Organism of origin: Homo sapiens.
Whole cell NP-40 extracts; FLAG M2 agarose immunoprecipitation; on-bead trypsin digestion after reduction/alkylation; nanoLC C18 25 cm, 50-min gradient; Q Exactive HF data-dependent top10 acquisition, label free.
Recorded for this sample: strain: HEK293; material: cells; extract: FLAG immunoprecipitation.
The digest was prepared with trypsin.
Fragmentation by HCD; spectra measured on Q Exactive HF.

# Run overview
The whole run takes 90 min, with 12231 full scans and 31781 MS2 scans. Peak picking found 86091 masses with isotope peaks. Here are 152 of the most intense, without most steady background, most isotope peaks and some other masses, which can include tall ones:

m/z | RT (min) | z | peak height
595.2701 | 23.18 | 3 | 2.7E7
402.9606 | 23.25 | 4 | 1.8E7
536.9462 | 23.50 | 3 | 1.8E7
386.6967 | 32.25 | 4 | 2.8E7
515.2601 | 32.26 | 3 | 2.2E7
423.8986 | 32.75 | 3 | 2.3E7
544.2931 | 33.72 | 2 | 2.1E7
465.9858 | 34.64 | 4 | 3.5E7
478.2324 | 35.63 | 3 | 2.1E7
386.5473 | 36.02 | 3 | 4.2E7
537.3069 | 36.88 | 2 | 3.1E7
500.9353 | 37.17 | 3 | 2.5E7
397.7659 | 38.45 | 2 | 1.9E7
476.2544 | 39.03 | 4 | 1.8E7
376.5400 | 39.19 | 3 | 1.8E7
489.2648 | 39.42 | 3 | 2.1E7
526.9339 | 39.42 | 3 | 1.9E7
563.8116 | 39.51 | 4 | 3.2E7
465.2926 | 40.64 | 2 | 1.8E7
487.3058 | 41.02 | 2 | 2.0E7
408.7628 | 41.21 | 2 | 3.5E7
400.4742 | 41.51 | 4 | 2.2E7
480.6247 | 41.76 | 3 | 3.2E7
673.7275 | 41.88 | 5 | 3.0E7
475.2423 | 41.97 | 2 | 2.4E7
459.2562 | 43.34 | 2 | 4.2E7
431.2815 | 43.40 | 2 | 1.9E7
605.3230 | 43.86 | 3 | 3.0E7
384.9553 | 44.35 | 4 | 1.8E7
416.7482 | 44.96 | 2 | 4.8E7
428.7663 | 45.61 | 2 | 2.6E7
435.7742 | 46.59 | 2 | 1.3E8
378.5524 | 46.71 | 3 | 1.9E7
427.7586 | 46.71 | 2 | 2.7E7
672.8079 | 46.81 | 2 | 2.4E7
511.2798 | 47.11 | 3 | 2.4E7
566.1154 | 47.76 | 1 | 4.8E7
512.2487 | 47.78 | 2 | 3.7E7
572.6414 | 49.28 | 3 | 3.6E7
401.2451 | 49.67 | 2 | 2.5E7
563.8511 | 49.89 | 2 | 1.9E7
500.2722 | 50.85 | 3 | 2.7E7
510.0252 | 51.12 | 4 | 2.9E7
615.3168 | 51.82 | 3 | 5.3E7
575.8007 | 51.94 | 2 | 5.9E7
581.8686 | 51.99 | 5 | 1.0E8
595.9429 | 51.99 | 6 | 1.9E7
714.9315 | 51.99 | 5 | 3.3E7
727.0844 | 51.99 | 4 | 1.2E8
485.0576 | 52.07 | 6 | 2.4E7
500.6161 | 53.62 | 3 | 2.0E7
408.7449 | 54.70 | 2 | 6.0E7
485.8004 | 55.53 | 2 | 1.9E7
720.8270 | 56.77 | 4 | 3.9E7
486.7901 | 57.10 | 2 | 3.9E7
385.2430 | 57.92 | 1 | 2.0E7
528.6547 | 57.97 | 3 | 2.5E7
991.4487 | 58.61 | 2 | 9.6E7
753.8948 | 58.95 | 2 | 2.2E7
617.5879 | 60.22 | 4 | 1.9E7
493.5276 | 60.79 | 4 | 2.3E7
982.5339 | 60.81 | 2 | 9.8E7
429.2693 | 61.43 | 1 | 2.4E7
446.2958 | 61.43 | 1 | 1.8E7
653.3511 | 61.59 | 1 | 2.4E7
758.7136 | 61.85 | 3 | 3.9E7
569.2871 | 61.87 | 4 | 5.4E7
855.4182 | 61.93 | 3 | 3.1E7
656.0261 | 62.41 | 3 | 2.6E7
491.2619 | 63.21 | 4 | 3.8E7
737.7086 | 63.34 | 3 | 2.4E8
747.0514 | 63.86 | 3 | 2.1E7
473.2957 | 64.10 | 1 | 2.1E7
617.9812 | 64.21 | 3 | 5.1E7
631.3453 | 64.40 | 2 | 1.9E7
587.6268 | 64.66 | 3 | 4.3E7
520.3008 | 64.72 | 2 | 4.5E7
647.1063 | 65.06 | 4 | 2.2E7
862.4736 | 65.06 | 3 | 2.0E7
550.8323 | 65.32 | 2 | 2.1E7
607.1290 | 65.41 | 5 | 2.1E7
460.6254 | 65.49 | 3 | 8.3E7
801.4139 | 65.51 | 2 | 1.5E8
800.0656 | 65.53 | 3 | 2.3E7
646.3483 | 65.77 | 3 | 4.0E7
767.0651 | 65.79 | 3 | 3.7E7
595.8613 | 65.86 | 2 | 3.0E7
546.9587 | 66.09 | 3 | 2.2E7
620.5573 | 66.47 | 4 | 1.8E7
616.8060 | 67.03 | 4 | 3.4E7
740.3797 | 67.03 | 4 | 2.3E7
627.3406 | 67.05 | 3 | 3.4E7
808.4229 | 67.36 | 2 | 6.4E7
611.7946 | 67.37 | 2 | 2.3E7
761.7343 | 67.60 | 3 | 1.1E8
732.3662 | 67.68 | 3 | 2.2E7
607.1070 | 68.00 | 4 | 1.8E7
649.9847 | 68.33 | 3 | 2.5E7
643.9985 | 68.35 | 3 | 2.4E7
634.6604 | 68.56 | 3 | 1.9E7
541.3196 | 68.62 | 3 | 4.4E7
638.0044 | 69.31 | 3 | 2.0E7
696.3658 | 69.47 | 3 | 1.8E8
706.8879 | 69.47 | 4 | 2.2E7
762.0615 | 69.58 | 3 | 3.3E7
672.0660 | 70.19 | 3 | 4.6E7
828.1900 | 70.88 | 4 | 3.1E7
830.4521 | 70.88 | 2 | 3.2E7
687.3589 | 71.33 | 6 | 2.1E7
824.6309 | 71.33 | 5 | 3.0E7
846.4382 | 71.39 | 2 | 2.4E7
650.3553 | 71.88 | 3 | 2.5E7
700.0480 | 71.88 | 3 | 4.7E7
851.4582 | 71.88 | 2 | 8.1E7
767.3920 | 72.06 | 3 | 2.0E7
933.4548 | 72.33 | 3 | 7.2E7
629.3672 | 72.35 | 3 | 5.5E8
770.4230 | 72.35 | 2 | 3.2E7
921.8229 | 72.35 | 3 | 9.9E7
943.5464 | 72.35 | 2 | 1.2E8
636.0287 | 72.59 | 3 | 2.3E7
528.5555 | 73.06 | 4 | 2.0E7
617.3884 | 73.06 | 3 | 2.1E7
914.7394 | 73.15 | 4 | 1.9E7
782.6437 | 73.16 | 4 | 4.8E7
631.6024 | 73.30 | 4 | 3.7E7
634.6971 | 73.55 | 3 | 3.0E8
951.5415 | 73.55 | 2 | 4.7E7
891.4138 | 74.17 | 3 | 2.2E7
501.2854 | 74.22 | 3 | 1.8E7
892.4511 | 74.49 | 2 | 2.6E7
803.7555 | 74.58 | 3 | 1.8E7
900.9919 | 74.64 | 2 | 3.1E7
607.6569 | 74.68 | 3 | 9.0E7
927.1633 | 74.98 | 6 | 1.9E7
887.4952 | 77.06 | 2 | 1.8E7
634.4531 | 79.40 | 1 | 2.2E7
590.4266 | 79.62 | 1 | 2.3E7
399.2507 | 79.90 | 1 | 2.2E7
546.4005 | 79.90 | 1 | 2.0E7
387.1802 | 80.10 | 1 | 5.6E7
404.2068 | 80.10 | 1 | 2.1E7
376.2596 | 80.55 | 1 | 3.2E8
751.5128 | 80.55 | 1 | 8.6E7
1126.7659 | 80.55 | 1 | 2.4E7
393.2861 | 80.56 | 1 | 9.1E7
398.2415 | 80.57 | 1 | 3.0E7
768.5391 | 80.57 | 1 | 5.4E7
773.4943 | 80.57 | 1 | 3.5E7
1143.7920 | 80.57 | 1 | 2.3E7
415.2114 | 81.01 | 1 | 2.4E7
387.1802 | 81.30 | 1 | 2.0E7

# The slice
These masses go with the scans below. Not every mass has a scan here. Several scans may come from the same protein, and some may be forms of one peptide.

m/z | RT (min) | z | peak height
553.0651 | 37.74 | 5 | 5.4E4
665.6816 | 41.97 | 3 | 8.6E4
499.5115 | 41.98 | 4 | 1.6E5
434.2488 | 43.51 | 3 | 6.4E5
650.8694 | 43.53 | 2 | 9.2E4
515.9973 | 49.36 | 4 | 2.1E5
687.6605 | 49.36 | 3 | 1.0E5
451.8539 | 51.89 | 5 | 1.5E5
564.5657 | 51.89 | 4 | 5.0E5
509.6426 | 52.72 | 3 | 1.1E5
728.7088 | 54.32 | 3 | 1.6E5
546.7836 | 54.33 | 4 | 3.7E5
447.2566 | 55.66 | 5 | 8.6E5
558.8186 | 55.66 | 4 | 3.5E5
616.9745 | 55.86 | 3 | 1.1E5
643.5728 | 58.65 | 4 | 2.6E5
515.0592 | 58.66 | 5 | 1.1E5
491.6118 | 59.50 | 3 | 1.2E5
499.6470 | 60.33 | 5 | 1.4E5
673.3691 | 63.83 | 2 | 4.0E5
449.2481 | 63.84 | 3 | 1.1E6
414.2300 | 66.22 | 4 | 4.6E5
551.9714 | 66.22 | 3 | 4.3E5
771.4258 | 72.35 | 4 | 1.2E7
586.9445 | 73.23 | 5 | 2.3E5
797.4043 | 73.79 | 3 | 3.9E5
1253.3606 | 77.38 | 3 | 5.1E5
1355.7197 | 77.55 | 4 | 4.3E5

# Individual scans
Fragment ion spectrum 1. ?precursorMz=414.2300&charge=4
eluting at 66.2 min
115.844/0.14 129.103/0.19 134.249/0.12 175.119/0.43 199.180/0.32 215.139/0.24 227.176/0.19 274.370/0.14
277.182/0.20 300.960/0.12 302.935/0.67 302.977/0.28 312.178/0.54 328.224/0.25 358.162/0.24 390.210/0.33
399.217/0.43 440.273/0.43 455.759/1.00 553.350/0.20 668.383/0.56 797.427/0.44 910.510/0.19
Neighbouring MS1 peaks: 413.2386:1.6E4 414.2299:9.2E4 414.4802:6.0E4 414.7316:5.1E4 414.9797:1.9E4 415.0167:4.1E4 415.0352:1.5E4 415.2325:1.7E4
Peak identities: 175.119 [y1 +R]; 312.178 [y2 +H]; 440.273 [y3 +K]; 277.182 [y4²⁺ +I]; 668.383 [y5 +D]; 797.427 [y6 +E]; 399.217 [y6²⁺]; 910.510 [y7 +I]; 455.759 [y7²⁺]; 227.176 [b2 +IL]; 328.224 [b3 +T]; 390.210 [y6-H2O²⁺]; 199.180 [a2]; 215.139 [int LT]; 358.162 [int IED]
Call: ILTMDGLIEDIKHR (99%)
Protein: Small ribosomal subunit protein bS21m (MRPS21, P82921)

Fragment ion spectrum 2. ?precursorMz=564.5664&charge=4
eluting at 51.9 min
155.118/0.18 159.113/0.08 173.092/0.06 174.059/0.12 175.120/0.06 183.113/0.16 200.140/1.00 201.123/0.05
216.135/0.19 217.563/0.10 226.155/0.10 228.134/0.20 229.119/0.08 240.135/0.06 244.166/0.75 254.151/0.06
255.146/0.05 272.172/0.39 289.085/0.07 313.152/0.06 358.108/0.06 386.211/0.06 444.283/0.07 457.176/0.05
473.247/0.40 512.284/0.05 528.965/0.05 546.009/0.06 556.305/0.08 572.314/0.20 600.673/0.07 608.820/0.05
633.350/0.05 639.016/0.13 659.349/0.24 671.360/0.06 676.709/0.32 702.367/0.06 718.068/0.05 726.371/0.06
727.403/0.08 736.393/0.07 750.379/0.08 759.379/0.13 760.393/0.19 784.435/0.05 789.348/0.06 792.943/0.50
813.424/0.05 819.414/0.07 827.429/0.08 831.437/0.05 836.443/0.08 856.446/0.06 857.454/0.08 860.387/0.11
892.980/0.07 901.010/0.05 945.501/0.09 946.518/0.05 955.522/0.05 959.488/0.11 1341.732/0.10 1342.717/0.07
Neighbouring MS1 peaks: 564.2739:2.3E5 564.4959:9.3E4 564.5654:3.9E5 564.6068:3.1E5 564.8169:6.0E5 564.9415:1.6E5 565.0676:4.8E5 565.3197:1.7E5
Peak identities: 244.166 [y2 +PK]; 444.283 [y4 +SI]; 945.501 [y8]; 792.943 [y14²⁺]; 528.965 [y14³⁺]; 600.673 [y16³⁺ +SK]; 639.016 [y17³⁺ +D]; 676.709 [y18³⁺ +L]; 228.134 [b2 +NI]; 226.155 [y2-H2O]; 784.435 [y14-NH3²⁺]; 200.140 [a2]; 512.284 [int PTANK]
Call: NILDSKPTANKKC(+57.02)DLISIPK (90%)
Protein: Coronin-1C (CORO1C, Q9ULV4)

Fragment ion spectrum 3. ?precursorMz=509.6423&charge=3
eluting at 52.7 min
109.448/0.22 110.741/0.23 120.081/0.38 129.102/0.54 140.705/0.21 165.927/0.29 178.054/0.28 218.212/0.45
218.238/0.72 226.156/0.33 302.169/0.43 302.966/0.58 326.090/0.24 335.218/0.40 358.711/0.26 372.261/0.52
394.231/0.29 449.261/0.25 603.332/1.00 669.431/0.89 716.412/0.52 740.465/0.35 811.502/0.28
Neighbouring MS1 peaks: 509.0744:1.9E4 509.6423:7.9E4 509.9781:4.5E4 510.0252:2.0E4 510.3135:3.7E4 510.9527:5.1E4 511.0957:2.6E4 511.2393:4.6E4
Peak identities: nothing assigned
Call: unknown

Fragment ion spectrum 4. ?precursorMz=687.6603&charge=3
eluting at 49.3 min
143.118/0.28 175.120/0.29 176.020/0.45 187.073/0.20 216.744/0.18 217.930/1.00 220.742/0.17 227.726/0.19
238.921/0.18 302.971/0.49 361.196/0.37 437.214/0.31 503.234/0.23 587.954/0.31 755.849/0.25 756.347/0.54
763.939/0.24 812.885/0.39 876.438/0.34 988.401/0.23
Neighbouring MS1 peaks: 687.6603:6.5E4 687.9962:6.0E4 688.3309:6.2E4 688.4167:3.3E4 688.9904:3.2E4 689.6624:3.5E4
Peak identities: 175.120 [y1 +R]; 361.196 [y2 +W]; 876.438 [y7]; 503.234 [y8²⁺ +E]; 756.347 [y12²⁺]; 812.885 [y13²⁺ +I]; 437.214 [b4]; 143.118 [a2]; 187.073 [int EG]
Call: AVEHIFETEEGSKNEWR (90%)
Protein: Spindlin-3 (SPIN3, Q5JUX0)

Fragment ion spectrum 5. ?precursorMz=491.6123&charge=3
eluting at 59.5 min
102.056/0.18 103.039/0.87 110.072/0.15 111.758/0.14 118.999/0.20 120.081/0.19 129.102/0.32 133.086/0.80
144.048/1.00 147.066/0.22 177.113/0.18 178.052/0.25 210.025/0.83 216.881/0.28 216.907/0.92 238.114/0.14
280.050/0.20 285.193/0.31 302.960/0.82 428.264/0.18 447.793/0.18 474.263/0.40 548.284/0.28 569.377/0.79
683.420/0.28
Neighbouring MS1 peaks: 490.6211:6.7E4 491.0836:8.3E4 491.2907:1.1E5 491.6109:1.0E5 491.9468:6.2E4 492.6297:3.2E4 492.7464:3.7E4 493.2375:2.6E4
Peak identities: 569.377 [y5]; 285.193 [y5²⁺]; 683.420 [y6 +N]; 548.284 [b5]; 102.056 [E immonium]; 120.081 [F immonium]
Call: SFKANLENPIRLA (90%)
Protein: Pyruvate dehydrogenase protein X component, mitochondrial (PDHX, O00330)

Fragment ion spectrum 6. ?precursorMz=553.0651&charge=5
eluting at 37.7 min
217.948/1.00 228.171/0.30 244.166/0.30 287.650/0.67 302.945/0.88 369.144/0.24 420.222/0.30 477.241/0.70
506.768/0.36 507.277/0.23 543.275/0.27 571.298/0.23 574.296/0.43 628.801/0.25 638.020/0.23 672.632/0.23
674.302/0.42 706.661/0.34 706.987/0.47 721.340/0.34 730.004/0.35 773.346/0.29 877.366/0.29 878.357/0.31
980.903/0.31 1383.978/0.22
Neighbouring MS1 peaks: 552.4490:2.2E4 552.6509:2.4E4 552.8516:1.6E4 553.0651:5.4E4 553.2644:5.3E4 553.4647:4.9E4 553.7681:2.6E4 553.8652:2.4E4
Peak identities: 420.222 [y4]; 477.241 [y5 +G]; 574.296 [y6 +P]; 287.650 [y6²⁺]; 506.768 [y11²⁺]; 571.298 [y12²⁺ +E]; 628.801 [y13²⁺ +D]; 721.340 [y15²⁺ +GQ]; 674.302 [y20³⁺]; 706.661 [y21³⁺ +P]; 228.171 [b2 +VK]; 730.004 [b20³⁺]
Call: VKEWTPC(+57.02)GPHQGQDEGRGPAPGSGTR (90%)
Protein: Sterile alpha motif domain-containing protein 1 (SAMD1, Q6SPF0)

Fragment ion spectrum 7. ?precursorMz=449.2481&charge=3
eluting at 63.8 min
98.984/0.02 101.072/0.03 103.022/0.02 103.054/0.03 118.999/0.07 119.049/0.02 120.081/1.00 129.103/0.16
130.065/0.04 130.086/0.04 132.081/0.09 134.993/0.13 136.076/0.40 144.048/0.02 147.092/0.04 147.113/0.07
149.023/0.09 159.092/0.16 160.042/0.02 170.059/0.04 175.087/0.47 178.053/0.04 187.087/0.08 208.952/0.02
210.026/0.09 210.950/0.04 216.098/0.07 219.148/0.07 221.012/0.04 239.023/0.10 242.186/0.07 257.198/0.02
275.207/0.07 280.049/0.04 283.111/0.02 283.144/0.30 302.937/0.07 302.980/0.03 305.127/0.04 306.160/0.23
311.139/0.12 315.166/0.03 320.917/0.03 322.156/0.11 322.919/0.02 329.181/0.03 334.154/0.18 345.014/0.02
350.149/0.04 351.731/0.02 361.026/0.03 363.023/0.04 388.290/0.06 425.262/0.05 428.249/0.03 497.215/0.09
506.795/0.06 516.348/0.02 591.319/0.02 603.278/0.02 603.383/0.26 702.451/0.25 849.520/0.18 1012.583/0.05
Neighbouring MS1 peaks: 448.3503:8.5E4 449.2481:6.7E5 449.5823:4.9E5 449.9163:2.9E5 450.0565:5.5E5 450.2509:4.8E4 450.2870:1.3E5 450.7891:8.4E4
Peak identities: 147.113 [y1 +K]; 275.207 [y2 +K]; 388.290 [y3 +L]; 516.348 [y4 +Q]; 603.383 [y5 +S]; 702.451 [y6 +V]; 351.731 [y6²⁺]; 849.520 [y7 +F]; 425.262 [y7²⁺]; 1012.583 [y8 +Y]; 506.795 [y8²⁺]; 334.154 [b2 +FW]; 497.215 [b3 +Y]; 129.103 [y1-H2O]; 130.086 [y1-NH3]; 257.198 [y2-H2O]; 306.160 [a2]; 216.098 [int SQ]; 242.186 [int LK]; 283.144 [int YF-CO]; 311.139 [int YF]; 315.166 [int VSQ]; 322.156 [int WY-CO]; 329.181 [int SQL]; 350.149 [int WY]; 428.249 [int VSQL]; 101.072 [Q immonium]; 120.081 [F immonium]; 136.076 [Y immonium]; 159.092 [W immonium]
Call: FWYFVSQLKK (99%)
Protein: Large ribosomal subunit protein eL20 (RPL18A, Q02543)

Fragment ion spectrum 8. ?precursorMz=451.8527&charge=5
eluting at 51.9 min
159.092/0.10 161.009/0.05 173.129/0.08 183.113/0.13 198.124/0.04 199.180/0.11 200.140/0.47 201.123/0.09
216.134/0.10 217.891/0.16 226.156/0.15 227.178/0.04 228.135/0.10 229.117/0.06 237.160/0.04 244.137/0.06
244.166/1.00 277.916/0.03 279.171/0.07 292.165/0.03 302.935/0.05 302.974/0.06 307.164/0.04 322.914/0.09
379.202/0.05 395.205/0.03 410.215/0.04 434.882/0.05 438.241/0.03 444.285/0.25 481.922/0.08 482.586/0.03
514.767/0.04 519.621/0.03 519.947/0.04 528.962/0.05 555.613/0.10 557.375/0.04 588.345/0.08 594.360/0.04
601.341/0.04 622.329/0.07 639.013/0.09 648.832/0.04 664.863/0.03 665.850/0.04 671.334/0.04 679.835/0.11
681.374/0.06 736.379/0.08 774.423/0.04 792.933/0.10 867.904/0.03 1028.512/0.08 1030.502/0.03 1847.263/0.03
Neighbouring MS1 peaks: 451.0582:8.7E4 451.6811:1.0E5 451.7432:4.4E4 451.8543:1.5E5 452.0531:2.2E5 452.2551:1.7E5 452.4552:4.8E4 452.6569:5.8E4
The same neutral mass as scan 2, at another charge and at about the same time. Shared peaks include that scan's b2, y2, y4, y14²⁺, y14³⁺ and y17³⁺.
Peak identities: 244.166 [y2 +PK]; 444.285 [y4 +SI]; 557.375 [y5 +I]; 601.341 [y10²⁺]; 792.933 [y14²⁺]; 528.962 [y14³⁺]; 639.013 [y17³⁺ +DSK]; 228.135 [b2 +NI]; 226.156 [y2-H2O]; 438.241 [b4-H2O]; 200.140 [a2]; 173.129 [int IS-CO]; 183.113 [int IS-H2O]; 198.124 [int SK-H2O]; 201.123 [int IS]; 216.134 [int SK]; 229.117 [int LD]
Call: NILDSKPTANKKC(+57.02)DLISIPK (90%)
Protein: Coronin-1C (CORO1C, Q9ULV4)

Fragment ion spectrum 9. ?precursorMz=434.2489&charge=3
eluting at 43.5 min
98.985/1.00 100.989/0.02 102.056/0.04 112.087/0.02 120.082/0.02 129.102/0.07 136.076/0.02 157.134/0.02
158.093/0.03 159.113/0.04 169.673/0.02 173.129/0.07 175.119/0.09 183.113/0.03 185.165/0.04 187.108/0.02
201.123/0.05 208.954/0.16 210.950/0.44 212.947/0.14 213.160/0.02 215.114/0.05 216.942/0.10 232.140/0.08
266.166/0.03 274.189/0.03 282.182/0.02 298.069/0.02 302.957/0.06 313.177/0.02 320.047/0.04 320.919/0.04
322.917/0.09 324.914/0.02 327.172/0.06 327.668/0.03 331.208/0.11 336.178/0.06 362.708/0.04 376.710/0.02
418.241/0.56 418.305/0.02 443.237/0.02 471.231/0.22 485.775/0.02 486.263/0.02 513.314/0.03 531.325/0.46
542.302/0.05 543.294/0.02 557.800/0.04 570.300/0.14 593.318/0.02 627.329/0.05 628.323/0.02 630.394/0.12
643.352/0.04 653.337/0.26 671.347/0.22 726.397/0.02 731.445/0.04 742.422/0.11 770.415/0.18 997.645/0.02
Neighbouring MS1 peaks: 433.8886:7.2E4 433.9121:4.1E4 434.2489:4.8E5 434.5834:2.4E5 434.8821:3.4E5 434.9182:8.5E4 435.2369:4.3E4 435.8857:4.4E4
Peak identities: 175.119 [y1 +R]; 232.140 [y2 +G]; 331.208 [y3 +V]; 418.241 [y4 +S]; 531.325 [y5 +L]; 266.166 [y5²⁺]; 630.394 [y6 +V]; 731.445 [y7 +T]; 471.231 [b4]; 570.300 [b5 +V]; 671.347 [b6 +T]; 336.178 [b6²⁺]; 770.415 [b7 +V]; 485.775 [b9²⁺ +LS]; 158.093 [y1-NH3]; 215.114 [y2-NH3]; 513.314 [y5-H2O]; 653.337 [b6-H2O]; 327.172 [b6-H2O²⁺]; 327.668 [b6-NH3²⁺]; 376.710 [b7-H2O²⁺]; 443.237 [a4]; 542.302 [a5]; 643.352 [a6]; 742.422 [a7]; 159.113 [int SV-CO]; 173.129 [int VT-CO]; 183.113 [int VT-H2O]; 185.165 [int VL-CO]; 187.108 [int SV]; 201.123 [int VT]; 213.160 [int VL]; 102.056 [E immonium]; 112.087 [R-NH3 immonium]
Call: RQGEVTVLSVGR (99%)
Protein: RELT-like protein 1 (RELL1, Q8IUW5)

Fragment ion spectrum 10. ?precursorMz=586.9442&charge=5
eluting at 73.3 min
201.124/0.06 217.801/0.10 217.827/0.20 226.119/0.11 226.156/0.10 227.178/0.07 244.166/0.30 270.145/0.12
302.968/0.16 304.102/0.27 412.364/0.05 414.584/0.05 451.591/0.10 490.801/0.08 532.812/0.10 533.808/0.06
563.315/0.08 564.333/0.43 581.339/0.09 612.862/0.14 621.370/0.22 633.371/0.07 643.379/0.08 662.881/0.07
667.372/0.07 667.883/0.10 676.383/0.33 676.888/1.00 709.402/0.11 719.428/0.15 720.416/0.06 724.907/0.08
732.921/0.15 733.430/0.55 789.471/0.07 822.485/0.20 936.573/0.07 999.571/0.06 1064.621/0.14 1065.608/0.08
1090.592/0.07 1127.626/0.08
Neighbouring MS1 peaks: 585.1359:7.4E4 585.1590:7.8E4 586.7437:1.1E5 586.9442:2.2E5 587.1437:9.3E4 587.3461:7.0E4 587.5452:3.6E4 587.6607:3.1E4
Peak identities: 244.166 [y2 +PK]; 581.339 [y5 +HSL]; 709.402 [y6 +Q]; 822.485 [y7 +L]; 1064.621 [y9 +EL]; 532.812 [y9²⁺]; 676.383 [y12²⁺ +SSI]; 732.921 [y13²⁺ +L]; 789.471 [y14²⁺ +I]; 490.801 [b8²⁺]; 564.333 [b9²⁺ +F]; 612.862 [b10²⁺ +P]; 676.888 [b11²⁺ +Q]; 451.591 [b11³⁺]; 733.430 [b12²⁺ +I]; 226.156 [y2-H2O]; 667.372 [y12-H2O²⁺]; 667.883 [b11-H2O²⁺]; 724.907 [b12-NH3²⁺]; 201.124 [int LS]; 226.119 [int PQ]; 227.178 [int IL]
Call: KVKEERPLFPQILSSIELLQHSLPK with an M+1 precursor (90%)
Protein: RAF proto-oncogene serine/threonine-protein kinase (RAF1, P04049)

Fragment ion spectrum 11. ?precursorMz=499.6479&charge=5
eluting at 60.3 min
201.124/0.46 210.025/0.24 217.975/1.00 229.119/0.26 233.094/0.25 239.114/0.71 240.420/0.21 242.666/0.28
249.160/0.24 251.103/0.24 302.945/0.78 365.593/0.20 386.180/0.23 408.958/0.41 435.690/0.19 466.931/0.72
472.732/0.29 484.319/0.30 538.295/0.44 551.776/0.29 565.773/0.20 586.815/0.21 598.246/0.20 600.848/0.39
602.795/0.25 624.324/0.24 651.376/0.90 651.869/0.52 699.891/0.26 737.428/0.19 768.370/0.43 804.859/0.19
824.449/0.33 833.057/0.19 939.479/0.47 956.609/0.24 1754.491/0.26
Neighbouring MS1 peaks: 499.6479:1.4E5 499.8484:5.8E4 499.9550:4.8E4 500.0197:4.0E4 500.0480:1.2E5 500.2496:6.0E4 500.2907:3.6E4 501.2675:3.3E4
Peak identities: 624.324 [y5]; 737.428 [y6 +L]; 824.449 [y7 +S]; 939.479 [y8 +D]; 551.776 [y9²⁺ +Y]; 239.114 [b2 +TH]; 386.180 [b3 +F]; 229.119 [b7³⁺]; 472.732 [b10²⁺ +TTG]; 768.370 [b8-H2O]; 565.773 [b12-H2O²⁺]
Call: THFGGGKTTGFGMIYDSLDYAKK (90%)
Protein: Small ribosomal subunit protein eS24 (RPS24, P62847)

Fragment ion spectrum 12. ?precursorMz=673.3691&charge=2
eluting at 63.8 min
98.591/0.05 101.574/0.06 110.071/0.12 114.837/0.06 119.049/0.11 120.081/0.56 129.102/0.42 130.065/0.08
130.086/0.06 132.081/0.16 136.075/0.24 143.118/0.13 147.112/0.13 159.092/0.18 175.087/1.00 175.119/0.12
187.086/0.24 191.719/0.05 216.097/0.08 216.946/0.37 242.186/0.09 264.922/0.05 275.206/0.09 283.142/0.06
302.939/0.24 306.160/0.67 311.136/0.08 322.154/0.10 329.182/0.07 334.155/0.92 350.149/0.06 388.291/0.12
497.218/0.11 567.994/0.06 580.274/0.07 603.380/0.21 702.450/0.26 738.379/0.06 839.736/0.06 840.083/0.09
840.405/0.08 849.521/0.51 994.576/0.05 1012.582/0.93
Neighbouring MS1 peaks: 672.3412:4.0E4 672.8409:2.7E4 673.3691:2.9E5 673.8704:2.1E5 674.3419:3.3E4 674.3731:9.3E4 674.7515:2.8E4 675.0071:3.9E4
Same neutral mass as scan 7, at another charge and at about the same time. The peaks in common include that scan's b3, y1, y2, y3, y5, y6, y7 and y8.
Peak identities: 147.112 [y1 +K]; 275.206 [y2 +K]; 388.291 [y3 +L]; 603.380 [y5 +SQ]; 702.450 [y6 +V]; 849.521 [y7 +F]; 1012.582 [y8 +Y]; 334.155 [b2 +FW]; 497.218 [b3 +Y]; 129.102 [y1-H2O]; 130.086 [y1-NH3]; 994.576 [y8-H2O]; 306.160 [a2]; 216.097 [int SQ]; 242.186 [int LK]; 283.142 [int YF-CO]; 311.136 [int YF]; 322.154 [int WY-CO]; 329.182 [int SQL]; 350.149 [int WY]; 120.081 [F immonium]; 136.075 [Y immonium]; 159.092 [W immonium]
Call: FWYFVSQLKK (99%)
Protein: Large ribosomal subunit protein eL20 (RPL18A, Q02543)

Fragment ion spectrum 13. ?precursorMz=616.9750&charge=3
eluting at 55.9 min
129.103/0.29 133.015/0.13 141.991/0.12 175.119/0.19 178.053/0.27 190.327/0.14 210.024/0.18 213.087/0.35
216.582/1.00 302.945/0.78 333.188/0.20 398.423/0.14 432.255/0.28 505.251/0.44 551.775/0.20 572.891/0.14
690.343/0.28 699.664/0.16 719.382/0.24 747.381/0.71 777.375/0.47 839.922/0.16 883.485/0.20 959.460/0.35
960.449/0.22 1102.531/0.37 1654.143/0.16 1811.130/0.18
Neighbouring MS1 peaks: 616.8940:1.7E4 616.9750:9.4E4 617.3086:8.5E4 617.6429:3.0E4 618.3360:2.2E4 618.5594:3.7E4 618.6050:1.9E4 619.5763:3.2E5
Peak identities: 175.119 [y1 +R]; 333.188 [y3 +SA]; 432.255 [y4 +V]; 690.343 [y6 +EE]; 777.375 [y7 +S]; 1102.531 [y10 +PDL]; 551.775 [y10²⁺]; 505.251 [b4]; 747.381 [b6 +LE]; 959.460 [b8 +PD]; 719.382 [a6]; 213.087 [int PD]
Call: RGYQLEPDLSEEVSAR (99%)
Protein: Sentrin-specific protease 2 (SENP2, Q9HC62)

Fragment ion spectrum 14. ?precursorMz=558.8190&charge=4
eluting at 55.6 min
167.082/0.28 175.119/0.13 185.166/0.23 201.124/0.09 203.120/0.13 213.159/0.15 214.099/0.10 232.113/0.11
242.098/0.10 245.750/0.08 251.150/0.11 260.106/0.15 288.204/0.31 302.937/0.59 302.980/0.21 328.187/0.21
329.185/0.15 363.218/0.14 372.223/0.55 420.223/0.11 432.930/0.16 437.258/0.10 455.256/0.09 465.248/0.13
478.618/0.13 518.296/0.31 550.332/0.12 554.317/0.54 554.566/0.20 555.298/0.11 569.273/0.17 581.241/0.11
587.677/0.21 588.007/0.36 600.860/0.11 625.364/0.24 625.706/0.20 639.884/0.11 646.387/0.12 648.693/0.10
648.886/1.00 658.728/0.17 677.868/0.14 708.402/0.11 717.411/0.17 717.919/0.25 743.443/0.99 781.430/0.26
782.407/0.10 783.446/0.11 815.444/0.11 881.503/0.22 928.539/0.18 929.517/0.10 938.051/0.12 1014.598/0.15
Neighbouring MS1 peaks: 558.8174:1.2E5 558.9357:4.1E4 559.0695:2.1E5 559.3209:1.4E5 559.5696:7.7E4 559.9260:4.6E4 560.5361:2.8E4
Peak identities: 175.119 [y1 +R]; 288.204 [y2 +I]; 518.296 [y4 +TE]; 646.387 [y5 +K]; 743.443 [y6 +P]; 372.223 [y6²⁺]; 1014.598 [y9 +ATV]; 648.886 [y12²⁺ +PGK]; 432.930 [y12³⁺]; 717.411 [y13²⁺ +H]; 478.618 [y13³⁺]; 587.677 [y16³⁺ +DVL]; 625.364 [y17³⁺ +I]; 260.106 [b2 +QM]; 363.218 [y6-H2O²⁺]; 639.884 [y12-H2O²⁺]; 708.402 [y13-H2O²⁺]; 928.539 [y17-H2O²⁺]; 242.098 [b2-H2O]; 569.273 [b5-H2O]; 781.430 [b7-H2O]; 782.407 [b7-NH3]; 232.113 [a2]; 554.317 [p-H2O⁴⁺]; 554.566 [p-NH3⁴⁺]; 185.166 [int VI-CO]; 201.124 [int TV]; 213.159 [int VI]; 251.150 [int LH]; 328.187 [int VID]; 465.248 [int DVLH]; 588.007 [y16³⁺ isotope]; 717.919 [y13²⁺ isotope]
Call: QMVIDVLHPGKATVPKTEIR (99%)
Protein: Small ribosomal subunit protein eS24 (RPS24, P62847)

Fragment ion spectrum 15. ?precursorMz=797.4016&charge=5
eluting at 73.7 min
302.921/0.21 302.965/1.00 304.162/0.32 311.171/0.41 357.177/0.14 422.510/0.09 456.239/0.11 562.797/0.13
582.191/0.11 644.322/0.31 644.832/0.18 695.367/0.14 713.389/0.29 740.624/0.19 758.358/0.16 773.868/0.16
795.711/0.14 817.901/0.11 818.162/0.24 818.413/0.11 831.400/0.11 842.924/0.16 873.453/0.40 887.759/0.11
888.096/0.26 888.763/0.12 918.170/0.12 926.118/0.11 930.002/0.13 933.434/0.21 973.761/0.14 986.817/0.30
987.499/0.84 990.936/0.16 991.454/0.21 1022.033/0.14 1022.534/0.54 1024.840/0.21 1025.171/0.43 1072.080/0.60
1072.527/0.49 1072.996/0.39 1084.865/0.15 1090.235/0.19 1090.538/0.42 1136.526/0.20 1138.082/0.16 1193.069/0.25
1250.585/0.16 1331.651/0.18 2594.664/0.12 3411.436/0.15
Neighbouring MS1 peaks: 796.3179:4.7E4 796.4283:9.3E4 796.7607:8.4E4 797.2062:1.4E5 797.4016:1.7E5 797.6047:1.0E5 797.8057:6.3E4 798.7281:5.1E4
Peak identities: 304.162 [y2 +ER]; 562.797 [y9²⁺]; 644.322 [y10²⁺ +Y]; 773.868 [y12²⁺ +C(+57.02)V]; 831.400 [y13²⁺ +D]; 933.434 [y15²⁺ +GF]; 990.936 [y16²⁺ +D]; 1136.526 [y18²⁺ +KY]; 1193.069 [y19²⁺ +I]; 795.711 [y19³⁺]; 887.759 [y21³⁺ +YL]; 986.817 [y24³⁺ +PSL]; 1025.171 [y25³⁺ +N(+0.98)]; 1090.538 [y27³⁺ +PV]; 713.389 [b7]; 695.367 [b7-H2O]; 357.177 [int LDQ]; 888.096 [y21³⁺ isotope]
Call: GTVLDQVPVN(+0.98)PSLYLIKYDGFDC(+57.02)VYGLELHRDER with an M+1 precursor (55%) or GTVLDQVPVNPSLYLIKYDGFDC(+57.02)VYGLELHRDER with an M+2 precursor (30%)
Protein: Spindlin-3 (SPIN3, Q5JUX0)

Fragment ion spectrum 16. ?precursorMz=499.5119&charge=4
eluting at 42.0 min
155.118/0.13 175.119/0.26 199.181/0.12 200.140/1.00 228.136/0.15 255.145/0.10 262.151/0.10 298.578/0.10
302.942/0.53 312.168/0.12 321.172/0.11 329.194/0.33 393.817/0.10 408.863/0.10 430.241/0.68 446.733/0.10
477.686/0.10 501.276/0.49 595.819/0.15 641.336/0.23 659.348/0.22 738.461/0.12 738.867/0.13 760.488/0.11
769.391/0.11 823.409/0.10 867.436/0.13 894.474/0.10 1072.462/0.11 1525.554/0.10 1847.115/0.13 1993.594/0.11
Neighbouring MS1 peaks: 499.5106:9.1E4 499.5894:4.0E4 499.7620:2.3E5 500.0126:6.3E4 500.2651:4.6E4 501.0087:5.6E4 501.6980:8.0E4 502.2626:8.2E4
Peak identities: 175.119 [y1 +R]; 329.194 [y3 +GP]; 430.241 [y4 +T]; 501.276 [y5 +A]; 659.348 [y7 +GT]; 228.136 [b2 +NI]; 255.145 [y2-NH3]; 312.168 [y3-NH3]; 641.336 [y7-H2O]; 321.172 [y7-H2O²⁺]; 769.391 [y8-H2O]; 595.819 [b11-H2O²⁺]; 738.867 [b14-H2O²⁺]; 200.140 [a2]
Call: NILEKHSLDASQGTATGPR (90%)
Protein: Pyruvate dehydrogenase protein X component, mitochondrial (PDHX, O00330)

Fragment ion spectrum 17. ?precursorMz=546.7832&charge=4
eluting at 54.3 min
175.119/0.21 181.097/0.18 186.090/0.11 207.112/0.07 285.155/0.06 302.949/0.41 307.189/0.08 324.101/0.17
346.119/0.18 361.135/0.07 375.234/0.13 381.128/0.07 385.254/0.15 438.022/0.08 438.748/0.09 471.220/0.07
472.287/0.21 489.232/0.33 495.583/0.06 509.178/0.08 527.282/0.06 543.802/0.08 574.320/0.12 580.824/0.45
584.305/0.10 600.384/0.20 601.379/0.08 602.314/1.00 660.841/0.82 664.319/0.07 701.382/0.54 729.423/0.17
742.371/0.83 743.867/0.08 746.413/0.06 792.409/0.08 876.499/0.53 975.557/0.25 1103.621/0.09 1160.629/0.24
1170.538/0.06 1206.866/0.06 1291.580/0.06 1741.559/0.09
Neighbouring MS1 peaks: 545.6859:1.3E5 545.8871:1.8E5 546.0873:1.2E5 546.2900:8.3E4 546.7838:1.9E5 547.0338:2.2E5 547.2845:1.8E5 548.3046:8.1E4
Peak identities: 175.119 [y1 +R]; 385.254 [y3 +PL]; 472.287 [y4 +S]; 600.384 [y5 +K]; 729.423 [y6 +E]; 876.499 [y7 +F]; 438.748 [y7²⁺]; 975.557 [y8 +V]; 1103.621 [y9 +Q]; 1160.629 [y10 +G]; 580.824 [y10²⁺]; 660.841 [y11²⁺ +C(+57.02)]; 742.371 [y12²⁺ +Y]; 489.232 [b5]; 602.314 [b6 +I]; 701.382 [b7 +V]; 543.802 [y9-NH3²⁺]; 285.155 [b3-H2O]; 471.220 [b5-H2O]; 584.305 [b6-H2O]; 1291.580 [b12-NH3]; 574.320 [a6]; 324.101 [int YC(+57.02)]; 346.119 [int C(+57.02)GQ]; 361.135 [int SSGE]; 509.178 [int YC(+57.02)GQ]
Call: KSSGEIVYC(+57.02)GQVFEKSPLR (99%)
Protein: Large ribosomal subunit protein eL20 (RPL18A, Q02543)

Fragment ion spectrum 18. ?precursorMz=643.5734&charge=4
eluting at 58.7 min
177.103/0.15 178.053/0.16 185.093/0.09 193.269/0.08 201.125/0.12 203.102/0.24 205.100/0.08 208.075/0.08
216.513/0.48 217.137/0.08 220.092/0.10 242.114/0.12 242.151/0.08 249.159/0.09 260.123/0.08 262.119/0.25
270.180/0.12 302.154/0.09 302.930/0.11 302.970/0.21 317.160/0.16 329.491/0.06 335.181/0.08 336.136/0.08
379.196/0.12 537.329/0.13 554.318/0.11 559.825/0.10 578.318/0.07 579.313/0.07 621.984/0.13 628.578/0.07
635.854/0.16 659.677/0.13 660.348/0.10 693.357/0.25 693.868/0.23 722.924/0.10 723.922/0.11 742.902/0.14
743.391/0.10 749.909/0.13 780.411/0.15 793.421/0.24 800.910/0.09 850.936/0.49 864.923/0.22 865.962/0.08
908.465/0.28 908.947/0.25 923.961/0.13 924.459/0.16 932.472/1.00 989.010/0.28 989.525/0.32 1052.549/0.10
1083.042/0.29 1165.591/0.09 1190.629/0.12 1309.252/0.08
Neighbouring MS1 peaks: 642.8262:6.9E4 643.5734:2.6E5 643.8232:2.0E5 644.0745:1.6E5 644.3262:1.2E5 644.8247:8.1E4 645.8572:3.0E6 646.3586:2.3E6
Peak identities: 537.329 [y4]; 780.411 [y6 +NE]; 554.318 [y9²⁺ +AKK]; 635.854 [y10²⁺ +Y]; 693.357 [y11²⁺ +D]; 749.909 [y12²⁺ +L]; 793.421 [y13²⁺ +S]; 850.936 [y14²⁺ +D]; 932.472 [y15²⁺ +Y]; 621.984 [y15³⁺]; 989.010 [y16²⁺ +I]; 659.677 [y16³⁺]; 1083.042 [y18²⁺ +GM]; 203.102 [b2 +TT]; 260.123 [b3 +G]; 923.961 [y15-NH3²⁺]; 185.093 [b2-H2O]; 242.114 [b3-H2O]; 201.125 [int SL]; 262.119 [int GFG]; 302.154 [int GMI]; 336.136 [int FGM]; 924.459 [y15-NH3²⁺ isotope]
Call: TTGFGMIYDSLDYAKKNEPKHR (99%)
Protein: Small ribosomal subunit protein eS24 (RPS24, P62847)

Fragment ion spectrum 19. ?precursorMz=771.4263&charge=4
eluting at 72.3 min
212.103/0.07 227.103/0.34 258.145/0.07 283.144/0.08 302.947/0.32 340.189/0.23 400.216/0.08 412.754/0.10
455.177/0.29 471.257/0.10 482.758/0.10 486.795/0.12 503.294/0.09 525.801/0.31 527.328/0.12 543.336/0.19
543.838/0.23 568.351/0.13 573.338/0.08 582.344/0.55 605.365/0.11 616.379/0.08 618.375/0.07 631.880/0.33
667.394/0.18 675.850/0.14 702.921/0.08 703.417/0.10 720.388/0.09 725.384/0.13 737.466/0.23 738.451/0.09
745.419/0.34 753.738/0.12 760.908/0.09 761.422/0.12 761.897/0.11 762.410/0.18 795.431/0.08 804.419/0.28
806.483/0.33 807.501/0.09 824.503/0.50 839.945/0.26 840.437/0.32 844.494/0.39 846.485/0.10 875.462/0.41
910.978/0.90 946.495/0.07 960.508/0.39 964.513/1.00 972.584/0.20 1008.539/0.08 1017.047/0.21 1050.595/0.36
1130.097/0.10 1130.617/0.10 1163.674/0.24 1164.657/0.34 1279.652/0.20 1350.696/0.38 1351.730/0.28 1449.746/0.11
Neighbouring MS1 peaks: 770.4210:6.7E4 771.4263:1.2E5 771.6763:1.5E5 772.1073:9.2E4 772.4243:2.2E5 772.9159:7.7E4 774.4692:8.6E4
Peak identities: 605.365 [y5]; 720.388 [y6 +D]; 964.513 [y8 +PF]; 482.758 [y8²⁺]; 1279.652 [y11 +DSL]; 1350.696 [y12 +A]; 675.850 [y12²⁺]; 1449.746 [y13 +V]; 725.384 [y13²⁺]; 760.908 [y14²⁺ +A]; 804.419 [y15²⁺ +S]; 839.945 [y16²⁺ +A]; 875.462 [y17²⁺ +A]; 910.978 [y18²⁺ +A]; 960.508 [y19²⁺ +V]; 1017.047 [y20²⁺ +L]; 1130.097 [y22²⁺ +PE]; 753.738 [y22³⁺]; 527.328 [b4]; 737.466 [b6 +PL]; 824.503 [b7 +S]; 412.754 [b7²⁺]; 1050.595 [b9 +PE]; 525.801 [b9²⁺]; 1163.674 [b10 +L]; 582.344 [b10²⁺]; 631.880 [b11²⁺ +V]; 667.394 [b12²⁺ +A]; 702.921 [b13²⁺ +A]; 946.495 [y8-H2O]; 1008.539 [y20-NH3²⁺]; 806.483 [b7-H2O]; 573.338 [b10-H2O²⁺]; 227.103 [int EP]; 258.145 [int SAV]; 340.189 [int IEP]; 703.417 [b13²⁺ isotope]
Call: KRIEPLSPELVAAASAVADSLPFDKQTTK (99%)
Protein: Small ribosomal subunit protein mS31 (MRPS31, Q92665)

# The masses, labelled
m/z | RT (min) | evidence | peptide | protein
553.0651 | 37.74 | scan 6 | VKEWTPC(+57.02)GPHQGQDEGRGPAPGSGTR | SAMD1
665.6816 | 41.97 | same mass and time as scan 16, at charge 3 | NILEKHSLDASQGTATGPR | PDHX
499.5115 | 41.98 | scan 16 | NILEKHSLDASQGTATGPR | PDHX
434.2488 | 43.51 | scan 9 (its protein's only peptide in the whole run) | RQGEVTVLSVGR | RELL1 (rests on one peptide)
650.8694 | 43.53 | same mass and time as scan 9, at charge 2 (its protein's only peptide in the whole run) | RQGEVTVLSVGR | RELL1 (rests on one peptide)
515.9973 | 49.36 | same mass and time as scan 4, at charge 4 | AVEHIFETEEGSKNEWR | SPIN3
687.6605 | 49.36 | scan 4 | AVEHIFETEEGSKNEWR | SPIN3
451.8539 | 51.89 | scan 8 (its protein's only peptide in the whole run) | NILDSKPTANKKC(+57.02)DLISIPK | CORO1C (rests on one peptide)
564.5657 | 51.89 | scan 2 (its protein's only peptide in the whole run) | NILDSKPTANKKC(+57.02)DLISIPK | CORO1C (rests on one peptide)
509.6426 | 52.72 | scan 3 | unknown | -
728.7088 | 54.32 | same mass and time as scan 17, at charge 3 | KSSGEIVYC(+57.02)GQVFEKSPLR | RPL18A
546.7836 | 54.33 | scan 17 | KSSGEIVYC(+57.02)GQVFEKSPLR | RPL18A
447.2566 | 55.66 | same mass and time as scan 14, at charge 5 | QMVIDVLHPGKATVPKTEIR | RPS24
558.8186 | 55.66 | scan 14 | QMVIDVLHPGKATVPKTEIR | RPS24
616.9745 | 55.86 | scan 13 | RGYQLEPDLSEEVSAR | SENP2
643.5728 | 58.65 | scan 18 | TTGFGMIYDSLDYAKKNEPKHR | RPS24
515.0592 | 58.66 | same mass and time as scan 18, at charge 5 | TTGFGMIYDSLDYAKKNEPKHR | RPS24
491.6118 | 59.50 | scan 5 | SFKANLENPIRLA | PDHX
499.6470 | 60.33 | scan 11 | THFGGGKTTGFGMIYDSLDYAKK | RPS24
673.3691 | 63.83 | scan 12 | FWYFVSQLKK | RPL18A
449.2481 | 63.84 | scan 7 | FWYFVSQLKK | RPL18A
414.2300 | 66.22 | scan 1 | ILTMDGLIEDIKHR | MRPS21
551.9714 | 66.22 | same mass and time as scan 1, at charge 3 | ILTMDGLIEDIKHR | MRPS21
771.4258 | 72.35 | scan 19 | KRIEPLSPELVAAASAVADSLPFDKQTTK | MRPS31
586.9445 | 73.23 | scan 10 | KVKEERPLFPQILSSIELLQHSLPK with an M+1 precursor | RAF1
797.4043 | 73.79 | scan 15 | GTVLDQVPVN(+0.98)PSLYLIKYDGFDC(+57.02)VYGLELHRDER with an M+1 precursor (uncertain) | SPIN3
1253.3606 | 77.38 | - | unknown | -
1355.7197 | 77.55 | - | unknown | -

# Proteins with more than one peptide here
- Scans 4 and 15: 2 peptides of Spindlin-3 (SPIN3, Q5JUX0). These scans cover residues 70-103 and 132-148 of its 258 residues.
- Scans 5 and 16: 2 peptides of Pyruvate dehydrogenase protein X component, mitochondrial (PDHX, O00330). These scans cover residues 190-208 and 489-501 of its 501 residues.
- Scans 7, 12 and 17: 2 peptides of Large ribosomal subunit protein eL20 (RPL18A, Q02543). These scans cover residues 44-53 and 56-74 of its 176 residues.
- Scans 11, 14 and 18: 3 peptides of Small ribosomal subunit protein eS24 (RPS24, P62847). These scans cover residues 22-41 and 62-90 of its 133 residues.